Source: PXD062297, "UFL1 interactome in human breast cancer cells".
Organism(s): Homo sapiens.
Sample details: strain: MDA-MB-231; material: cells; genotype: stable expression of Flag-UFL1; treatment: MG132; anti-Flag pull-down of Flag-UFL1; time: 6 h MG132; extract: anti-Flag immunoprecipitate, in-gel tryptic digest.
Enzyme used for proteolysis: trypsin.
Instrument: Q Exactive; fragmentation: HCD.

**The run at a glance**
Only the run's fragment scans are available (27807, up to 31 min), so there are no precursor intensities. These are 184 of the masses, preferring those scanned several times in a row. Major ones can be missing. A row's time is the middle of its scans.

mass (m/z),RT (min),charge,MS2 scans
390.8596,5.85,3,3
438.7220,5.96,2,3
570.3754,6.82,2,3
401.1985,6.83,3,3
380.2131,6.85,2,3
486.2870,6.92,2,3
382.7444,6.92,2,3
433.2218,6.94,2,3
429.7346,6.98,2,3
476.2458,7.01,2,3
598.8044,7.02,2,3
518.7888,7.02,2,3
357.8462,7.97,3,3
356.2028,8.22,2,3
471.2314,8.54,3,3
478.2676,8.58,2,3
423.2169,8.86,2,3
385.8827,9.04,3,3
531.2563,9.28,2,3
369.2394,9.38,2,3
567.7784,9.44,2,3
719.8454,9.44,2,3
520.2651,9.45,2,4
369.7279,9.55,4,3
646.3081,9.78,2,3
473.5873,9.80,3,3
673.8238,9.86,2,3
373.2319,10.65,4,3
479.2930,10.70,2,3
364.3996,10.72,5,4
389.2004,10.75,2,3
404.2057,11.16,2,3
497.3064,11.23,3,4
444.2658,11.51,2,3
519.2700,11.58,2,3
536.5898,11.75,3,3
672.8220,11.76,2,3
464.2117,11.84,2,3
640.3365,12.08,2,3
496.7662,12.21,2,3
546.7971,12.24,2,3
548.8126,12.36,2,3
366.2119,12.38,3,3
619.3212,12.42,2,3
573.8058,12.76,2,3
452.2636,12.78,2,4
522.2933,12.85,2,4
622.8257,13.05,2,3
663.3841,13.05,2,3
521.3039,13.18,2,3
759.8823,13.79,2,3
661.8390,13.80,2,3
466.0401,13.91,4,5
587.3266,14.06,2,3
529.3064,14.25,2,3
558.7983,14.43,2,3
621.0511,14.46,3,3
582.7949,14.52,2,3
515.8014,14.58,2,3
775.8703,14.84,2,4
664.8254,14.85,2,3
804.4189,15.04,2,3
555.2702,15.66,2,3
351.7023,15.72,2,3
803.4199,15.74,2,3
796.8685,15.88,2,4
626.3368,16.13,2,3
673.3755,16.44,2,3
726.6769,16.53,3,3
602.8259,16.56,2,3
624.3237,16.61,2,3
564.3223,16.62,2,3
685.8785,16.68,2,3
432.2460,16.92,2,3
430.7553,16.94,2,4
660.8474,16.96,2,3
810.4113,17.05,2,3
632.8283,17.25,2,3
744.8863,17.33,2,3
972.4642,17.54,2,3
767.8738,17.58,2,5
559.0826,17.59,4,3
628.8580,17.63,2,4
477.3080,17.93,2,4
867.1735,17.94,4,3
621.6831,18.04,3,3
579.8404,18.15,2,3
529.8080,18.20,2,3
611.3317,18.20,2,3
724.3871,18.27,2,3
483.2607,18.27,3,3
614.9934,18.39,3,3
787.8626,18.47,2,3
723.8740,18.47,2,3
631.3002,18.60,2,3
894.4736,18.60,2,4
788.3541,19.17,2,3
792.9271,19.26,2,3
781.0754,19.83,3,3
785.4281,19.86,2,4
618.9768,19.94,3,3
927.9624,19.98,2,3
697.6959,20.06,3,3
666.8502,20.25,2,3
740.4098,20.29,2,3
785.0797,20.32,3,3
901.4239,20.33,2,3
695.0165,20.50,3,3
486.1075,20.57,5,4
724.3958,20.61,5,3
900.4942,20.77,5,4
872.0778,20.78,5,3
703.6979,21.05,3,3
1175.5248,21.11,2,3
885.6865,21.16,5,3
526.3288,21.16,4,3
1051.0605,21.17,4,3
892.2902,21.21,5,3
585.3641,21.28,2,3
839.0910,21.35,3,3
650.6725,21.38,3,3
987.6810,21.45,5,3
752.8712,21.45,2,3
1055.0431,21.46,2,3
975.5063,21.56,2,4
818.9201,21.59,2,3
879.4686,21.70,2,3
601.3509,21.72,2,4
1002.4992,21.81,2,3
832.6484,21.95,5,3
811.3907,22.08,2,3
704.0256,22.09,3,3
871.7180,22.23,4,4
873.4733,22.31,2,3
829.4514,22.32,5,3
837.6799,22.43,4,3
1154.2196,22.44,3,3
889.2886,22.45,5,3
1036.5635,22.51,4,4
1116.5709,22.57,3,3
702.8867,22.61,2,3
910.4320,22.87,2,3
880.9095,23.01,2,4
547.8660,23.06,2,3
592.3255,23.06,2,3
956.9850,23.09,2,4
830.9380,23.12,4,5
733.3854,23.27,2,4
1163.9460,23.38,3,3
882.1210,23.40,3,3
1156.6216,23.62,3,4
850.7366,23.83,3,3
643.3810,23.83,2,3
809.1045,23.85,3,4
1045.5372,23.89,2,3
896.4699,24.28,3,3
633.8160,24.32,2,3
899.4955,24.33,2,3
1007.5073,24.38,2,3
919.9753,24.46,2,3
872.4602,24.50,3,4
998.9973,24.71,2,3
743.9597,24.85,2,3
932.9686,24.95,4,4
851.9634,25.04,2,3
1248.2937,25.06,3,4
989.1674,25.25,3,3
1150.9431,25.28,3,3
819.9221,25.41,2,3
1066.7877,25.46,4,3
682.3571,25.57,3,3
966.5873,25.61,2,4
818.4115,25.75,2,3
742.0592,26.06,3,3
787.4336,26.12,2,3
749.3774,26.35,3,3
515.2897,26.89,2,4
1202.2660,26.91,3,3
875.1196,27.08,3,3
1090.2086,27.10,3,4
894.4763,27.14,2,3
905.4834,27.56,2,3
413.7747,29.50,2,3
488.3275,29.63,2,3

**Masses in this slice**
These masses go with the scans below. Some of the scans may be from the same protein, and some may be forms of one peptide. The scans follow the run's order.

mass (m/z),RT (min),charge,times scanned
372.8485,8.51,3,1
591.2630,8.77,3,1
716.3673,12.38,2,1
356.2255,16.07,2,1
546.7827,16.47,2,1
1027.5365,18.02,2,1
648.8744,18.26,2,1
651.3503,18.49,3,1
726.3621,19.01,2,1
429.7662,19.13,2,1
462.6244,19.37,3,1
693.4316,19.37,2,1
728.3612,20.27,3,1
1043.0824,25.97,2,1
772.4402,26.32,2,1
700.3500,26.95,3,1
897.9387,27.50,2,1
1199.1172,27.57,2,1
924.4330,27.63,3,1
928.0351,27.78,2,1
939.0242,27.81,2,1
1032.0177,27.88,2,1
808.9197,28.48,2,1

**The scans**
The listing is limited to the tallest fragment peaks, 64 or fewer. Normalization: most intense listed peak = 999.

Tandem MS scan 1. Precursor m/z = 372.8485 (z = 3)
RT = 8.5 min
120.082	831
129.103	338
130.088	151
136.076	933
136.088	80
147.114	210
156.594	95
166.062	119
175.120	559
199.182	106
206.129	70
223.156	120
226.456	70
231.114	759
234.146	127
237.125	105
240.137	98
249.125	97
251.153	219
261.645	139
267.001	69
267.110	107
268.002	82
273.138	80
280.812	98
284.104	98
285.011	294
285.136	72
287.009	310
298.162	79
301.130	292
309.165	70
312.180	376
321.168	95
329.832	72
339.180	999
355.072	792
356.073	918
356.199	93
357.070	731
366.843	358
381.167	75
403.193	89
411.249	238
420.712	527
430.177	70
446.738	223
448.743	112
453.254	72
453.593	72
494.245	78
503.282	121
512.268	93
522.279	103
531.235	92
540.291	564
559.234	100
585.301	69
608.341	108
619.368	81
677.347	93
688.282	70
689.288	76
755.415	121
Candidate: EFYHEVHR - 99%
Protein: Pre-mRNA-processing-splicing factor 8 (PRPF8, Q6P2Q9)
Peak labels: y5++ (339.180), imm Y (136.076), imm F (120.082), y4+ (540.291), y1+ (175.120), y6++ (420.712), y2+ (312.180), parent-H2O+++ (366.843), internal YH (301.130), y3+ (411.249), y4-H2O++ (261.645), internal HE (267.110), y4-H2O+ (522.279), b4-H2O+ (559.234), y6+++ (280.812), a2+ (249.125), y2++ (156.594), y5+ (677.347), internal YH-CO (273.138), y7++ (494.245), y7+++ (329.832), internal YHE (430.177), y3++ (206.129), y5+++ (226.456), b5-H2O+ (688.282)

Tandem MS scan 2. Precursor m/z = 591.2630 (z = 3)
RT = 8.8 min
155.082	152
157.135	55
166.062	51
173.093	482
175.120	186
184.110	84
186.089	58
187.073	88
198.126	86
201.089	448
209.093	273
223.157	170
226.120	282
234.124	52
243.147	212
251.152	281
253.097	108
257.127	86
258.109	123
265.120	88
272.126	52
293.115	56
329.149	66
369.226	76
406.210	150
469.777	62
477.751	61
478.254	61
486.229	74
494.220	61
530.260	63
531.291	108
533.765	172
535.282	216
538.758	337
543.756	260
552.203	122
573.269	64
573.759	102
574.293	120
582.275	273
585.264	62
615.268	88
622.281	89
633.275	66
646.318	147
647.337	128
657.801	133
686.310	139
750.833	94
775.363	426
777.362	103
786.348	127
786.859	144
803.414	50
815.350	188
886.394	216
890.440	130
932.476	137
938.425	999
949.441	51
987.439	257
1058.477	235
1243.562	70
Candidate: AEAGEAGQATAEAEC(+71.04)HR - 75%; something else - 25%
Protein: Probable bifunctional dTTP/UTP pyrophosphatase/methyltransferase protein (ASMTL, O95671), if the peptide is right
Peak labels: a2+ (173.093), b2+ (201.089), y8+ (987.439), y9+ (1058.477), b10+ (886.394), y6+ (815.350), y1+ (175.120), y5+ (686.310), y12++ (657.801), y15++ (786.348), internal EAG (258.109), y14++ (750.833), y11++ (622.281), y4+ (615.268), internal AGQ (257.127), y3+ (486.229), y11+ (1243.562), b4+ (329.149), parent-H2O+++ (585.264), y8++ (494.220), b3+ (272.126)

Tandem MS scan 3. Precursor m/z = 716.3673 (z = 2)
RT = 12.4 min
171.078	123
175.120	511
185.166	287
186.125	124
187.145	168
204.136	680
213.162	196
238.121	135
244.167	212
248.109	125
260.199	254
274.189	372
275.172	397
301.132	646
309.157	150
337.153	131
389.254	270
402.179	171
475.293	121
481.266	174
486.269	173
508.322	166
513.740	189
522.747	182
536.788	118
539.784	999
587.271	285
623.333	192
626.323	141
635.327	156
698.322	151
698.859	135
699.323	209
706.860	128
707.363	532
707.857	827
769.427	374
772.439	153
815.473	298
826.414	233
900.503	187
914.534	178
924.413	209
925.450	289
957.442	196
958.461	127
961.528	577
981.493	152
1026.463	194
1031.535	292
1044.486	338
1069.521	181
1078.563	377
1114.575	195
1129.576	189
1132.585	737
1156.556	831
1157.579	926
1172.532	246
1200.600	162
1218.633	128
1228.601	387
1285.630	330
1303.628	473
Candidate: RPGEEGTVMSLAGK - 90%
Protein: Mitochondrial import receptor subunit TOM40 homolog (TOMM40, O96008)
Peak labels: b11+ (1157.579), parent-NH3++ (707.857), y2+ (204.136), parent-H2O++ (707.363), y3+ (275.172), b12+ (1228.601), b10+ (1044.486), b13+ (1285.630), b8+ (826.414), b9+ (957.442), b10-H2O+ (1026.463), b10-H2O++ (513.740), a11+ (1129.576), b10++ (522.747), y2-H2O+ (186.125), y5+ (475.293)

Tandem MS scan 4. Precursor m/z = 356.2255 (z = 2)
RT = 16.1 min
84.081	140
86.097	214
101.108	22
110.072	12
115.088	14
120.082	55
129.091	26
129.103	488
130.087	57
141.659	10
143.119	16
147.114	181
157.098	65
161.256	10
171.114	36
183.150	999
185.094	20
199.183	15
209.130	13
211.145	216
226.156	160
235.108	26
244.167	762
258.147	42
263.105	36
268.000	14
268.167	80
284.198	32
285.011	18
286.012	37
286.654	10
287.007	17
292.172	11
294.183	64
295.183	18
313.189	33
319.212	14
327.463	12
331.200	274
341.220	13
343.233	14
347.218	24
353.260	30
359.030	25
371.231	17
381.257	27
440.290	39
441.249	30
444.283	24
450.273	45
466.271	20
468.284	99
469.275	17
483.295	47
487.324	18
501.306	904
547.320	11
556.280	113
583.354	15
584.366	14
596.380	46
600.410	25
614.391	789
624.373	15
Candidate: PLSAVPK - 75%; GVTLPPK - 20%
More than one peptide fits the precursor and some of the fragments.
Peak labels for the leading candidate: a2+ (183.150), y5+ (501.306), y6+ (614.391), y2+ (244.167), y1-H2O+ (129.103), b2+ (211.145), imm L/I (86.097), y1+ (147.114), y2-H2O+ (226.156), imm K-NH3 (84.081), b5+ (468.284), internal AVP (268.167), y1-NH3+ (130.087), y5-H2O+ (483.295), y6-H2O+ (596.380), b5-H2O+ (450.273), internal SAV (258.147), a5+ (440.290), internal AV (171.114), parent-H2O++ (347.218), imm K (101.108), internal LSAV (371.231), internal AV-CO (143.119), y3+ (343.233)

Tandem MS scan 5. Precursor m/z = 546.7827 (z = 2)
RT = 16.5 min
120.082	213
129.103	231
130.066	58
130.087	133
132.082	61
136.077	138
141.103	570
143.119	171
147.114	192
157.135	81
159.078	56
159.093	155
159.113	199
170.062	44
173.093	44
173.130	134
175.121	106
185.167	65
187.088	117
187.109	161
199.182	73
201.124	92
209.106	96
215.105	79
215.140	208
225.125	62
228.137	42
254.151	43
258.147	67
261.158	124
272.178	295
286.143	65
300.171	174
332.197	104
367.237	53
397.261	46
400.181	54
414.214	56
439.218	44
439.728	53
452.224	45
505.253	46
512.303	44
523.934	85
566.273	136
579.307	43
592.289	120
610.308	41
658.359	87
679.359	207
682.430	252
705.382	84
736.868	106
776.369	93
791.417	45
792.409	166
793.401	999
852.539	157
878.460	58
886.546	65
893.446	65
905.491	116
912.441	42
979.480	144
Candidate: LWNLNNYR - 90%
Protein: Pre-mRNA-processing-splicing factor 8 (PRPF8, Q6P2Q9)
Peak labels: y6+ (793.401), a2+ (272.178), y5+ (679.359), b2+ (300.171), imm W (159.093), y7+ (979.480), imm Y (136.077), y4+ (566.273), y1+ (175.121), y6-NH3+ (776.369), b3+ (414.214), y3+ (452.224)

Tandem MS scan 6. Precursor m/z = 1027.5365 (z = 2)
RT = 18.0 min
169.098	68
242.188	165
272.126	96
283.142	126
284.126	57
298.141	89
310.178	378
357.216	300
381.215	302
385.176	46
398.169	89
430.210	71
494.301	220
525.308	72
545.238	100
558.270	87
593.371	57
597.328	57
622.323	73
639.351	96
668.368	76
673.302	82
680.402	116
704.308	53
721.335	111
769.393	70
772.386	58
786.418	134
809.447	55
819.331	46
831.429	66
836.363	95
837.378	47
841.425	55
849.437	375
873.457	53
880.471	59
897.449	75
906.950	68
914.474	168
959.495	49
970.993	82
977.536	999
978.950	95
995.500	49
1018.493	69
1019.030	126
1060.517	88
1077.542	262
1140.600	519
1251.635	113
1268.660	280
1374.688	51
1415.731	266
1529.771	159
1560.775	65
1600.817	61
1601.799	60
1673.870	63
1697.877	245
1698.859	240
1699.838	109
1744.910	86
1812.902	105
Candidate: LKDPANFQYPAESVLAYK - 99%
Protein: NAD(P)H dehydrogenase [quinone] 1 (NQO1, P15559)
Peak labels: y9+ (977.536), y10+ (1140.600), y2+ (310.178), y15++ (849.437), y3+ (381.215), b3+ (357.216), y11+ (1268.660), y12+ (1415.731), b9+ (1077.542), y15+ (1697.877), y4+ (494.301), b8+ (914.474), b2+ (242.188), y13+ (1529.771), b7+ (786.418), internal PAN (283.142), parent-NH3++ (1019.030), y6+ (680.402), y11-NH3+ (1251.635), internal PANFQY (721.335), y16+ (1812.902), b6+ (639.351), internal PAE (298.141), internal DPAN (398.169), b9-NH3+ (1060.517), internal PANFQ (558.270), b16+ (1744.910), y17++ (970.993), b8-NH3+ (897.449), b6-NH3+ (622.323), b5+ (525.308), internal PANF (430.210), b7-NH3+ (769.393), internal PA (169.098), y16++ (906.950), b14+ (1560.775), b15+ (1673.870), y14+ (1600.817), b14-NH3++ (772.386), y5+ (593.371), internal DPA (284.126), internal PAESVL (597.328), y7+ (809.447), b12+ (1374.688), internal PAES (385.176)

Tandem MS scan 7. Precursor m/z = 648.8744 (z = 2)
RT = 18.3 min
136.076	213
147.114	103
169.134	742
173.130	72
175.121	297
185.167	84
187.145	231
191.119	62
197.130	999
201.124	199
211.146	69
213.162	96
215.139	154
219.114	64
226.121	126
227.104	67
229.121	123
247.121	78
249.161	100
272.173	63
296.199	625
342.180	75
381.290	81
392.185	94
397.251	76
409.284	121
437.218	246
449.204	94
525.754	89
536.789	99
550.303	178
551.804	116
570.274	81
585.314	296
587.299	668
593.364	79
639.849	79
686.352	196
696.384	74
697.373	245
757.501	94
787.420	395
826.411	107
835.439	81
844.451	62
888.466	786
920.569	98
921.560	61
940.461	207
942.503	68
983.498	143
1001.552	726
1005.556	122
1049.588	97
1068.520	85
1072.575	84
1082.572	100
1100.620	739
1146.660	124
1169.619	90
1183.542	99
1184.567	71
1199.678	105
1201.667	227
Candidate: PVVLTTVPMPSR - 99%
Protein: Cyclic AMP-dependent transcription factor ATF-6 beta (ATF6B, Q99941)
Peak labels: b2+ (197.130), y8+ (888.466), a2+ (169.134), y10+ (1100.620), y9+ (1001.552), y5+ (587.299), b3+ (296.199), y7+ (787.420), y1+ (175.121), internal LT-CO (187.145), internal TV (201.124), internal LT (215.139), b4+ (409.284), internal VL (213.162), internal VL-CO (185.167), a4+ (381.290), y5-NH3+ (570.274), b6-H2O+ (593.364), y3-NH3+ (342.180), internal TV-CO (173.130)

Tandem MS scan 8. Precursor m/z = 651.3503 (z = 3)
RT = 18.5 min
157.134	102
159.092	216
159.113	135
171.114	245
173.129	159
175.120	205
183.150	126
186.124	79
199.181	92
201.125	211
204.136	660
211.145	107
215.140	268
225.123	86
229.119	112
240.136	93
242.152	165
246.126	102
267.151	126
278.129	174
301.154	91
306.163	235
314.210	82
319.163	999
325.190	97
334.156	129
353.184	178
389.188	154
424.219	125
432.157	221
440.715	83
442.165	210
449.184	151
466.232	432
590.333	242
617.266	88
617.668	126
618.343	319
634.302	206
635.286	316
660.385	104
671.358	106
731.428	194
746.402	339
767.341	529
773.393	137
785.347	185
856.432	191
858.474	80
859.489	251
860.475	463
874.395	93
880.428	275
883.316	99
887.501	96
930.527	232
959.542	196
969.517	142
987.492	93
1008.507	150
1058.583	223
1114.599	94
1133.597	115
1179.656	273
Candidate: TPC(+71.04)SSLLPLLNAHAATSGK - 35%; something else - 65%
Protein: SPATS2-like protein (SPATS2L, Q9NUQ6), if the peptide is right
Peak labels: y2+ (204.136), y12+ (1179.656), a2+ (171.114), y12++ (590.333), y9+ (856.432), y10+ (969.517), b7+ (773.393), y18+++ (617.668), y7+ (671.358), y2-H2O+ (186.124)

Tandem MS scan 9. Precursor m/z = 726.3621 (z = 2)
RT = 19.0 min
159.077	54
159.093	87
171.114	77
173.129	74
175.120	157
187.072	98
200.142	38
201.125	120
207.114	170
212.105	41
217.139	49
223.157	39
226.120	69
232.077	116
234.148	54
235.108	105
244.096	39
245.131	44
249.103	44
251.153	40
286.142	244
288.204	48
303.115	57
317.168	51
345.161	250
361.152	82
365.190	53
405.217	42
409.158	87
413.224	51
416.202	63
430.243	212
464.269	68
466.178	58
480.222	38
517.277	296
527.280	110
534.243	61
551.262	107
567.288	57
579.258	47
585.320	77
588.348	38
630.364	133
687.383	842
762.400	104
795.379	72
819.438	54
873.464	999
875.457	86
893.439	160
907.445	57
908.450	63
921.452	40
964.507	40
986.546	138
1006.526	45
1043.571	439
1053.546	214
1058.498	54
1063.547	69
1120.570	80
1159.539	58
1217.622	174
Candidate: YAC(+71.04)GLWGLSPASR - 90%
Protein: Isoform 6 of Splicing factor 1 (SF1, Q15637-6)
Peak labels: y8+ (873.464), y7+ (687.383), y10+ (1043.571), y5+ (517.277), internal C(+71.04)GL (345.161), y4+ (430.243), y11+ (1217.622), a2+ (207.114), y1+ (175.120), y9+ (986.546), y6+ (630.364), internal LS (201.125), internal C(+71.04)G (232.077), b2+ (235.108), imm W (159.093), b3+ (409.158), internal GL (171.114), internal LS-CO (173.129), internal AC(+71.04)GL (416.202), b4+ (466.178), internal AC(+71.04)G (303.115), internal AS (159.077), b5+ (579.258)

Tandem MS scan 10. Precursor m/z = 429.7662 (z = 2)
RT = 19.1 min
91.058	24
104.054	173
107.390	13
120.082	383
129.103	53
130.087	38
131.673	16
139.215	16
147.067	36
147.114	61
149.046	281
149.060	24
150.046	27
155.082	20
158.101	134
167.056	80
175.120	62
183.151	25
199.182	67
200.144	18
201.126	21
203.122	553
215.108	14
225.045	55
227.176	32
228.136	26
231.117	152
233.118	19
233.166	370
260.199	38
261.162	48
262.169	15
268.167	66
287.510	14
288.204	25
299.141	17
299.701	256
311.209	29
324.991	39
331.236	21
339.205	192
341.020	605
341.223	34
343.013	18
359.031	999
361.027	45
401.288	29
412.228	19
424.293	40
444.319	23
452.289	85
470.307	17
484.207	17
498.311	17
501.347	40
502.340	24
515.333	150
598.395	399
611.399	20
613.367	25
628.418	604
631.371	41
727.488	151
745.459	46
Candidate: MVLNLLR - 99%
Protein: Exosome RNA helicase MTR4 (MTREX, P42285)
Peak labels: y5+ (628.418), a2+ (203.122), imm M (104.054), b2+ (231.117), y6+ (727.488), y4+ (515.333), y1+ (175.120), internal LNL (341.223), y3+ (401.288), y2+ (288.204), y4-NH3+ (498.311)

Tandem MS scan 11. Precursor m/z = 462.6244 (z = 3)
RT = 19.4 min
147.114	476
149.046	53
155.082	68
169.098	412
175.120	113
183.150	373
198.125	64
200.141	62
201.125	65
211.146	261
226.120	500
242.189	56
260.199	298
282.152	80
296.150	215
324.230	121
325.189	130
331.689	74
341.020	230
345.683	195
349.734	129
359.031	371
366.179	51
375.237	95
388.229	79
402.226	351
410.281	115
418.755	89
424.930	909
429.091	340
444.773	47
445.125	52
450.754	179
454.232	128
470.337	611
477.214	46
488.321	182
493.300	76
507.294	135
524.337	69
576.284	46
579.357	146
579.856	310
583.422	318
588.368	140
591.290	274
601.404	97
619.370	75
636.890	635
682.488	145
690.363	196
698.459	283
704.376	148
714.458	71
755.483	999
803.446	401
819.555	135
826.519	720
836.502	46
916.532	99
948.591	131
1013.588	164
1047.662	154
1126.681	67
Candidate: LPQVEHVLPLLK - 99%
Protein: Exosome RNA helicase MTR4 (MTREX, P42285)
Peak labels: y11+++ (424.930), y11++ (636.890), y4+ (470.337), internal PQ (226.120), y1+ (147.114), b7+ (803.446), a2+ (183.150), b7++ (402.226), y5+ (583.422), y10-NH3++ (579.856), y2+ (260.199), internal PQVEH (591.290), b2+ (211.146), internal PQVEHV (690.363), b9+ (1013.588), y9+ (1047.662), b6+ (704.376), y10-H2O++ (579.357), y6+ (682.488), y10++ (588.368), b9++ (507.294), y7+ (819.555), y8+ (948.591), internal PQV (325.189), internal PQVE (454.232), internal LPL (324.230), y7++ (410.281), b8+ (916.532), y9++ (524.337), b10+ (1126.681), internal PQ-CO (198.125), y2-H2O+ (242.189), internal VEH (366.179)

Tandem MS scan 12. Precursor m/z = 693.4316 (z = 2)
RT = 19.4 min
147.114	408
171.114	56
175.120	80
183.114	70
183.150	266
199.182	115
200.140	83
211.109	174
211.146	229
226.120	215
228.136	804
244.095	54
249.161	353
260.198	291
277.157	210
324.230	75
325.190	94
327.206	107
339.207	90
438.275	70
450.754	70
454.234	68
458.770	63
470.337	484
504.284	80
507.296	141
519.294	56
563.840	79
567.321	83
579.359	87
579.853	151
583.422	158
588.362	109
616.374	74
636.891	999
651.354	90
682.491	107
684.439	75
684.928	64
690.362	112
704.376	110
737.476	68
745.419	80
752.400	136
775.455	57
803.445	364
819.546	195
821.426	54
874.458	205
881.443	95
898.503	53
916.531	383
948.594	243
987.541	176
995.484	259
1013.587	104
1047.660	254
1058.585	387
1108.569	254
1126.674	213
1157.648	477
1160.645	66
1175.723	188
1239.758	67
The same neutral mass as scan 11, in a different charge state and at about the same time. The peaks in common include that scan's y4+, y5+, y6+, y7+, y8+, y9+, y10++ and y11++.
Candidate: LPQVEHVLPLLK - 99%
Protein: Exosome RNA helicase MTR4 (MTREX, P42285)
Peak labels: y11++ (636.891), internal QV (228.136), y4+ (470.337), y1+ (147.114), b8+ (916.531), b7+ (803.445), y2+ (260.198), a2+ (183.150), y9+ (1047.660), y8+ (948.594), b2+ (211.146), internal PQ (226.120), b10+ (1126.674), y7+ (819.546), y10+ (1175.723), y5+ (583.422), y10-NH3++ (579.853), b9++ (507.296), internal PQVEHV (690.362), b6+ (704.376), y10++ (588.362), y6+ (682.491), b9+ (1013.587), internal PQV (325.190), b3+ (339.207), y10-H2O++ (579.359), internal QV-CO (200.140), b5+ (567.321), b10++ (563.840), internal LPL (324.230), b4+ (438.275), internal PQVE (454.234), b11+ (1239.758), b8++ (458.770), a7+ (775.455)
Probably mixed in: LYLNETFSELR (2+, m/z 692.86): y1+ (175.120), b2+ (277.157), b4+ (504.284), y5+ (651.354), y6+ (752.400), b7+ (881.443), y8+ (995.484), y9+ (1108.569)

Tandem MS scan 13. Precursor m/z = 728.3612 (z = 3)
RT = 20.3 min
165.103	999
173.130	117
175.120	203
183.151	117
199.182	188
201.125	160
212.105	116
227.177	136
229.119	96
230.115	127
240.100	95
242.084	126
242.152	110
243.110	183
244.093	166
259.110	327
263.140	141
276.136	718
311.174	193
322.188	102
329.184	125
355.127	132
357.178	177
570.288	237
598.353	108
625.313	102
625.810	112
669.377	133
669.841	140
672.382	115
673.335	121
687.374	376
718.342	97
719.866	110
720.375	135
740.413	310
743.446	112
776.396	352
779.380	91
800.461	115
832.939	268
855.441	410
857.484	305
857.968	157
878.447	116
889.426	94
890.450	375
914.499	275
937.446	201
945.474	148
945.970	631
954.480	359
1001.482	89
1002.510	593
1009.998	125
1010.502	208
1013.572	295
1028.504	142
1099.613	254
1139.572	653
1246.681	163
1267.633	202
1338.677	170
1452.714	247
Candidate: FQQDLVNAQHFDAAYIFR - 90%
Protein: snRNA-activating protein complex subunit 1 (SNAPC1, Q16533)
Peak labels: b2+ (276.136), y9+ (1139.572), y16-NH3++ (945.970), y8+ (1002.510), y7+ (855.441), y15++ (890.450), y16++ (954.480), y13++ (776.396), b2-NH3+ (259.110), y6+ (740.413), y14++ (832.939), y12+ (1452.714), y9++ (570.288), y17-NH3++ iso1 (1010.502), y1+ (175.120), y10+ (1267.633), internal QDL (357.178), y11+ (1338.677), internal QD (244.093), internal DL-CO (201.125), y16-H2O++ (945.474), y11++ (669.841), y5+ (669.377), y17-NH3++ (1009.998), y10-NH3++ (625.810), y10-H2O++ (625.313), y2+ (322.188), y12-NH3++ (718.342), internal DL (229.119)

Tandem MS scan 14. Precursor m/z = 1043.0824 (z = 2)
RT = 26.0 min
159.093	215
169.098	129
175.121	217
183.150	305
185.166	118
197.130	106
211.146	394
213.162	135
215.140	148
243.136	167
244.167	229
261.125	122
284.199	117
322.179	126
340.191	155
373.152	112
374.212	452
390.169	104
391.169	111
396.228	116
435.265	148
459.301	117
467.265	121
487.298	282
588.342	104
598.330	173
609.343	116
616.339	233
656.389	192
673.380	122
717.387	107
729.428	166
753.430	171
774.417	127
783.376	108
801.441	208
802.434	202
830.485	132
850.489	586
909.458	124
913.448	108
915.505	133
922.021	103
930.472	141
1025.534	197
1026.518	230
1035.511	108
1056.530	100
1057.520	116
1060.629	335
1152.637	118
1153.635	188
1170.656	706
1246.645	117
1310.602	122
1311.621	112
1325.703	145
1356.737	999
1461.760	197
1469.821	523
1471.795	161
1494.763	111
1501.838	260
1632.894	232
Candidate: ELPLYLWQPSASEIAVIR - 90%
Protein: Ectopic P granules protein 5 homolog (EPG5, Q9HCE0)
Peak labels: y12+ (1356.737), y11+ (1170.656), y13+ (1469.821), internal PLY (374.212), internal LP (211.146), internal LP-CO (183.150), internal LPLY (487.298), b5+ (616.339), y14+ (1632.894), y1+ (175.121), imm W (159.093), internal PLYLWQ (801.441), y11-NH3+ (1153.635), b5-H2O+ (598.330), b2+ (243.136), b6+ (729.428), b3+ (340.191), a2+ (215.140), b4-H2O+ (435.265), internal VI (213.162), b7+ (915.505), b3-H2O+ (322.179), internal PLYLW (673.380), y11-H2O+ (1152.637), internal VI-CO (185.166), internal IAV (284.199), a5+ (588.342), y16++ (922.021)

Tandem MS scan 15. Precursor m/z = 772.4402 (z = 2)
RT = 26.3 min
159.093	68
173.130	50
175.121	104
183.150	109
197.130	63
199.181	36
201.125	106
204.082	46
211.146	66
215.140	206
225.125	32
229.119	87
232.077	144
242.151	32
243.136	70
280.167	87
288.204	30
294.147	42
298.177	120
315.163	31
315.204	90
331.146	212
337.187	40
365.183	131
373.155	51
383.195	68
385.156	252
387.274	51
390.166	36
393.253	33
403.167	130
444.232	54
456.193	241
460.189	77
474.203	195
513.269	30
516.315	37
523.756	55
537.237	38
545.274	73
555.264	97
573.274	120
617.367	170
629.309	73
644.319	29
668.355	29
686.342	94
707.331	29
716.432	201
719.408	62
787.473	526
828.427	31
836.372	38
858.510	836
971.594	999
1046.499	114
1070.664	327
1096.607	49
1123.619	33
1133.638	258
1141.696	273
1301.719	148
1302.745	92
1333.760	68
Candidate: EIC(+57.02)AVLAAVTEVIR - 90%
Protein: RRP12-like protein (RRP12, Q5JTH9)
Peak labels: y9+ (971.594), y8+ (858.510), y7+ (787.473), y10+ (1070.664), y11+ (1141.696), b3-H2O+ (385.156), b4-H2O+ (456.193), internal C(+57.02)AV (331.146), a2+ (215.140), y6+ (716.432), b4+ (474.203), y5+ (617.367), y12+ (1301.719), internal C(+57.02)A (232.077), b3+ (403.167), b5+ (573.274), internal VT (201.125), y1+ (175.121), b5-H2O+ (555.264), internal EV (229.119), b2+ (243.136), internal IC(+57.02)AV (444.232), y3+ (387.274), internal VT-CO (173.130), internal C(+57.02)A-CO (204.082), y4+ (516.315), internal AAV (242.151), b2-H2O+ (225.125), b8+ (828.427), y2+ (288.204), b6-H2O+ (668.355)

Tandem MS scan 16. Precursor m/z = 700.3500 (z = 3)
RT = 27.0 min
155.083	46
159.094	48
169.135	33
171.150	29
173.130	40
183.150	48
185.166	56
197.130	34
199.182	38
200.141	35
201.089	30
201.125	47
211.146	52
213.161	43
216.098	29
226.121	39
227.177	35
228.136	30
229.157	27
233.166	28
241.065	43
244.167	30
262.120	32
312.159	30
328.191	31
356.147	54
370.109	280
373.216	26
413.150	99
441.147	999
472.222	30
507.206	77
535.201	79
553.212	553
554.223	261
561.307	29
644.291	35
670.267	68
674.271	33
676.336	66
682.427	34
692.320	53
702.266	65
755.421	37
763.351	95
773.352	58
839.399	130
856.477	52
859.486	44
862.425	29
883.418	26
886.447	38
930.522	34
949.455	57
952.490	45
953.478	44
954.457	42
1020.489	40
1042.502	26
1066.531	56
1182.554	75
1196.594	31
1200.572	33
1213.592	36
Candidate: ATEPQM(+15.99)VLFNLYDDWLK - 90%
Protein: Pre-mRNA-processing-splicing factor 8 (PRPF8, Q6P2Q9)
Peak labels: y6+ (839.399), y5+ (676.336), b7+ (773.352), y8+ (1066.531), imm W (159.094), b2-H2O+ (155.083), y7+ (952.490), b8+ (886.447), y9+ (1213.592), b6+ (674.271), y9-NH3+ (1196.594), y4+ (561.307)

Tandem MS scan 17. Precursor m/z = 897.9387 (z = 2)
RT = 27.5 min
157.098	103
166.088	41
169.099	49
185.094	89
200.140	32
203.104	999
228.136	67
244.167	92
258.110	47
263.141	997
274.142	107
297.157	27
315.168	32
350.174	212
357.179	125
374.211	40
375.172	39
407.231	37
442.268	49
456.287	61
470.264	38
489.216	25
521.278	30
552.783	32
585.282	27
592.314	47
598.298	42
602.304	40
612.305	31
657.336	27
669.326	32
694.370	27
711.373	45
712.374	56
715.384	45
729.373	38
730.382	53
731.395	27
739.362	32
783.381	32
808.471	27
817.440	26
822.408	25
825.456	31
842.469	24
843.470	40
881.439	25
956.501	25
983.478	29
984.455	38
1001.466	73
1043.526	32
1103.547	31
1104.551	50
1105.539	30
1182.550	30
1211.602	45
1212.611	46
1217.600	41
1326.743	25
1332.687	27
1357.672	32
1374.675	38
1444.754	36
Candidate: LENIWDETPLYFAPS - 99%
Protein: NAD(P)H dehydrogenase [quinone] 1 (NQO1, P15559)
Peak labels: y2+ (203.104), b3+ (357.179), y3+ (274.142), y2-H2O+ (185.094), b8+ (1001.466), a4+ (442.268), internal PLYFA (592.314), b10+ iso1 (1212.611), b10+ (1211.602), internal PLY (374.211), b4+ (470.264), b11+ (1374.675), internal PLYF (521.278)

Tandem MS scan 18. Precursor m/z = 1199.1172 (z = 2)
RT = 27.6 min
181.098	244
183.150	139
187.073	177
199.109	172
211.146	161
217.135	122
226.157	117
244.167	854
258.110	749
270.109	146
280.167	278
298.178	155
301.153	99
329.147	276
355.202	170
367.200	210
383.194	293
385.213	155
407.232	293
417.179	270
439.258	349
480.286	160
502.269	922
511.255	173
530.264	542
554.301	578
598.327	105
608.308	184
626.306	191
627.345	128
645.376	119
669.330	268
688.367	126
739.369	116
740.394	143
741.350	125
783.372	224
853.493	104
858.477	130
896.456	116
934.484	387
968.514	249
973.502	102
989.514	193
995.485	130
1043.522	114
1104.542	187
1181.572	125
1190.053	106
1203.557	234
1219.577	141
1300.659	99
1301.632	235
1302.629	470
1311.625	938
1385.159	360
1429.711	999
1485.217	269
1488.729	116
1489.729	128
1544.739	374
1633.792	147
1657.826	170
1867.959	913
Candidate: FPDGIPLLDPIDDMGIQDQGLK - 90%
Protein: Exosome RNA helicase MTR4 (MTREX, P42285)
Peak labels: y13+ (1429.711), a5+ (502.269), y17+ (1867.959), b5+ (530.264), y17++ (934.484), y14+ (1544.739), internal PLLD (439.258), internal PDGI (383.194), b4+ (417.179), b9+ (968.514), y9+ (989.514), y10+ (1104.542), y15+ (1657.826), internal PDG (270.109), y11+ (1219.577), y8+ (858.477), y6+ (688.367), a2+ (217.135), b8+ (853.493)

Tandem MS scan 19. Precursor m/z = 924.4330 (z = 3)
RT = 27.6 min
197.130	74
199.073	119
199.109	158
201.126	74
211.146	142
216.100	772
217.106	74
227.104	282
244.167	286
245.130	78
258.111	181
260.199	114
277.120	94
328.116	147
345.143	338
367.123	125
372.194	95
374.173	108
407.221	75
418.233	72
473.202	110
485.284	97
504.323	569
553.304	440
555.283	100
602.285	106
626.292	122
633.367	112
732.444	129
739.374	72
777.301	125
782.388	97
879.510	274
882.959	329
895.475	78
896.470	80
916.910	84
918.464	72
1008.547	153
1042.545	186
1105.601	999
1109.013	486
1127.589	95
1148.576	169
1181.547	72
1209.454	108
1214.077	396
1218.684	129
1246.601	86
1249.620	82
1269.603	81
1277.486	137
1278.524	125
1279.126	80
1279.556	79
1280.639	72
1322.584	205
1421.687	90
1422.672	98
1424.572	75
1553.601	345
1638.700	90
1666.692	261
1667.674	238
Candidate: SQEPLPDDDEEFELPEFVEPFLK with a sodium ion in place of a proton (+21.982 Da); the site is not settled - 90%
Protein: Pre-mRNA-processing-splicing factor 8 (PRPF8, Q6P2Q9)
Peak labels: y9+ (1105.601), b2+ (216.100), y4+ (504.323), y18++ (1109.013), y9++ (553.304), y20++ (1214.077), b13+ (1553.601), b3+ (345.143), internal EP (227.104), y7+ (879.510), b14+ (1666.692), internal QE (258.111), internal EP-CO (199.109), y8+ (1008.547), b3-NH3+ (328.116), internal PL (211.146), b11+ (1277.486), y10+ (1218.684), b2-NH3+ (199.073), y2+ (260.199), y5+ (633.367), internal PEF (374.173), internal PEFVE (602.285), b5+ (555.283), internal EF (277.120), a14+ (1638.700), y21-H2O++ (1269.603), internal PF (245.130), b12+ (1424.572)

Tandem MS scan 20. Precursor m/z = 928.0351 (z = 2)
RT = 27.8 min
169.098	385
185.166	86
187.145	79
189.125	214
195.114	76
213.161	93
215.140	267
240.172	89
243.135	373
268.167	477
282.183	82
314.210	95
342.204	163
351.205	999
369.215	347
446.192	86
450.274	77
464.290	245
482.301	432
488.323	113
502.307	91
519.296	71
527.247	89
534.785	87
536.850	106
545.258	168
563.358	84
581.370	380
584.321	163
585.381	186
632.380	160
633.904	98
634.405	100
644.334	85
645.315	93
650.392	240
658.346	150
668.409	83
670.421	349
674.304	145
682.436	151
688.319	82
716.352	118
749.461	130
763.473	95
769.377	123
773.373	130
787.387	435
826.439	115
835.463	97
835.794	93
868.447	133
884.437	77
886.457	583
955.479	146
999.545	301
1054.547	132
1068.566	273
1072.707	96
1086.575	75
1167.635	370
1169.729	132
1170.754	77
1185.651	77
Candidate: IEVSTDAAVLSVPAVTLVA - 99%
Protein: SPATS2-like protein (SPATS2L, Q9NUQ6)
Peak labels: b9+ (886.457), internal VPA (268.167), b8+ (787.387), internal PAVTL (482.301), internal PAVTLV (581.370), b2+ (243.135), b12-H2O+ (1167.635), y7+ (670.421), internal PAVT (369.215), b10+ (999.545), b11-H2O+ (1068.566), a2+ (215.140), y2+ (189.125), b3+ (342.204), b9-H2O+ (868.447), b8-H2O+ (769.377), b7+ (716.352), a3+ (314.210), b6+ (645.315), b12+ (1185.651), b11+ (1086.575)

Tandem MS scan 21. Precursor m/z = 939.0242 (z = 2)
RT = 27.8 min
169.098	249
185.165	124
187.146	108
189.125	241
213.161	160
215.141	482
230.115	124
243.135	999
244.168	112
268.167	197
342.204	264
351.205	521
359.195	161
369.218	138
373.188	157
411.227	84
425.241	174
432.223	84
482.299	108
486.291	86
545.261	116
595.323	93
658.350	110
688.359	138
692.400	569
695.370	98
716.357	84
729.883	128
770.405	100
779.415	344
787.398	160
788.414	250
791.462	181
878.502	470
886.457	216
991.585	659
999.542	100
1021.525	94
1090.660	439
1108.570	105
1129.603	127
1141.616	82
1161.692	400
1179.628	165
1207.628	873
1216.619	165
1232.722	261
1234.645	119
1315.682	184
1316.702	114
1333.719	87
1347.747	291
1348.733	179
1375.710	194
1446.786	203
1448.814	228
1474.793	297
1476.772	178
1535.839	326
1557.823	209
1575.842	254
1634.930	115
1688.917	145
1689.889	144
Candidate: no confident match

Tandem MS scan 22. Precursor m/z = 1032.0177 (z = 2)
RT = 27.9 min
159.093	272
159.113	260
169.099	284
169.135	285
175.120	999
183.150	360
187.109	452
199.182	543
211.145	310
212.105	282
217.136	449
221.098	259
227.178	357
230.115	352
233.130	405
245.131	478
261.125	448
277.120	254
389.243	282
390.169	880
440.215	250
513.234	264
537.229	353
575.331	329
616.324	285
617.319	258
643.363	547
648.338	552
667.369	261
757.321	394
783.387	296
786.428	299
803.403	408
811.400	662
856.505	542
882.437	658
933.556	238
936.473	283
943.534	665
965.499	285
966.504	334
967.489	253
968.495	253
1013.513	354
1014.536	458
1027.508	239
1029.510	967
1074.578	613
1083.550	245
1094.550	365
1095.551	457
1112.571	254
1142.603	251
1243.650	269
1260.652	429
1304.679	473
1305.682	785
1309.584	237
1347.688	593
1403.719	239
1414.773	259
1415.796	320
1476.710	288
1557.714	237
Candidate: ILGSDTESWMSPLAWLEK - 90%
Protein: Sperm-associated antigen 5 (SPAG5, Q96R06)
Peak labels: y8+ (943.534), y9+ (1074.578), y11+ (1347.688), a2+ (199.182), y7+ (856.505), y10+ (1260.652), b2+ (227.178), y4+ (575.331), y3+ (389.243), imm W (159.093)

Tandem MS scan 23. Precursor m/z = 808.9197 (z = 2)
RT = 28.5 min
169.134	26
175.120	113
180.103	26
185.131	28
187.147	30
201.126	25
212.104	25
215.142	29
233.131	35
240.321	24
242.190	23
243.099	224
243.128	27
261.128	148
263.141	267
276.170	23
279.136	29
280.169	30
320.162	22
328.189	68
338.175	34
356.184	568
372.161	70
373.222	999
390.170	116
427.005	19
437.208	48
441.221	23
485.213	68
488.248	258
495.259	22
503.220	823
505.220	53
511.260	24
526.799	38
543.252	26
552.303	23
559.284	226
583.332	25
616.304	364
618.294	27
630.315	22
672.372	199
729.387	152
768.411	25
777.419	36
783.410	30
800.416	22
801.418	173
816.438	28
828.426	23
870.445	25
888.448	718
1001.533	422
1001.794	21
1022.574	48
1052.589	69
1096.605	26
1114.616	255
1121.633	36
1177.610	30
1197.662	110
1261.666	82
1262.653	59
Candidate: (+42.01)-AELM(+15.99)LLSEIADPTR - 99%
Protein: Cyclic AMP-dependent transcription factor ATF-6 beta (ATF6B, Q99941)
Peak labels: y3+ (373.222), b4+ (503.220), y8+ (888.448), b3+ (356.184), y9+ (1001.533), b5+ (616.304), y4+ (488.248), y10+ (1114.616), y5+ (559.284), b2+ (243.099), y6+ (672.372), y7+ (801.418), b6+ (729.387), internal LM(+15.99) (261.128), internal ELM(+15.99) (390.170), y1+ (175.120), y11-CH4SO+ (1197.662), internal ELM(+15.99)-H2O (372.161), b4-H2O+ (485.213), a3+ (328.189), internal LM(+15.99)-CO (233.131), b3-H2O+ (338.175), y7-H2O+ (783.410), internal IA (185.131), y10-H2O+ (1096.605), internal LS (201.126), b5-CH4SO+ (552.303), y2+ (276.170)

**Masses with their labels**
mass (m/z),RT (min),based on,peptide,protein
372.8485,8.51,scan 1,EFYHEVHR,PRPF8
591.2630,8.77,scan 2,AEAGEAGQATAEAEC(+71.04)HR (uncertain),"ASMTL, if the peptide is right"
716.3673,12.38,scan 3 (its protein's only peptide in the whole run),RPGEEGTVMSLAGK,TOMM40 (rests on one peptide)
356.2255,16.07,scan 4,PLSAVPK (uncertain),-
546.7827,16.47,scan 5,LWNLNNYR,PRPF8
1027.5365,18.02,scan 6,LKDPANFQYPAESVLAYK,NQO1
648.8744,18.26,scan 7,PVVLTTVPMPSR,ATF6B
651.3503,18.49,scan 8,TPC(+71.04)SSLLPLLNAHAATSGK (only a guess),"SPATS2L, if the peptide is right"
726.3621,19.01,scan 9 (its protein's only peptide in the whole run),YAC(+71.04)GLWGLSPASR,SF1 (rests on one peptide)
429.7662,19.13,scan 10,MVLNLLR,MTREX
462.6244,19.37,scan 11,LPQVEHVLPLLK,MTREX
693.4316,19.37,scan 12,LPQVEHVLPLLK,MTREX
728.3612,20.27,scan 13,FQQDLVNAQHFDAAYIFR,SNAPC1
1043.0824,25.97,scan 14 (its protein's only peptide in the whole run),ELPLYLWQPSASEIAVIR,EPG5 (rests on one peptide)
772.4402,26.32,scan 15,EIC(+57.02)AVLAAVTEVIR,RRP12
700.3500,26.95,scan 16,ATEPQM(+15.99)VLFNLYDDWLK,PRPF8
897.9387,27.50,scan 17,LENIWDETPLYFAPS,NQO1
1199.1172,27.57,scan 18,FPDGIPLLDPIDDMGIQDQGLK,MTREX
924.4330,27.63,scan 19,"SQEPLPDDDEEFELPEFVEPFLK, carrying a sodium ion in place of a proton (+21.982 Da) at an undetermined site",PRPF8
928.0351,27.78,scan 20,IEVSTDAAVLSVPAVTLVA,SPATS2L
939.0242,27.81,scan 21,unlabelled,-
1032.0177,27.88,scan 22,ILGSDTESWMSPLAWLEK,SPAG5
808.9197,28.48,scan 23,(+42.01)-AELM(+15.99)LLSEIADPTR,ATF6B

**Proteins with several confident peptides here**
- Scans 1, 5, 16 and 19: 4 peptides of Pre-mRNA-processing-splicing factor 8 (PRPF8, Q6P2Q9). These scans cover residues 367-389, 1464-1471, 1909-1925 and 2303-2310 of its 2335 residues.
- Scans 6 and 17: 2 peptides of NAD(P)H dehydrogenase [quinone] 1 (NQO1, P15559). These scans cover residues 60-77 and 212-226 of its 274 residues.
- Scans 7 and 23: 2 peptides of Cyclic AMP-dependent transcription factor ATF-6 beta (ATF6B, Q99941). These scans cover residues 2-15 and 248-259 of its 703 residues.
- Scans 10, 11, 12 and 18: 3 peptides of Exosome RNA helicase MTR4 (MTREX, P42285). These scans cover residues 438-449, 569-575 and 770-791 of its 1042 residues.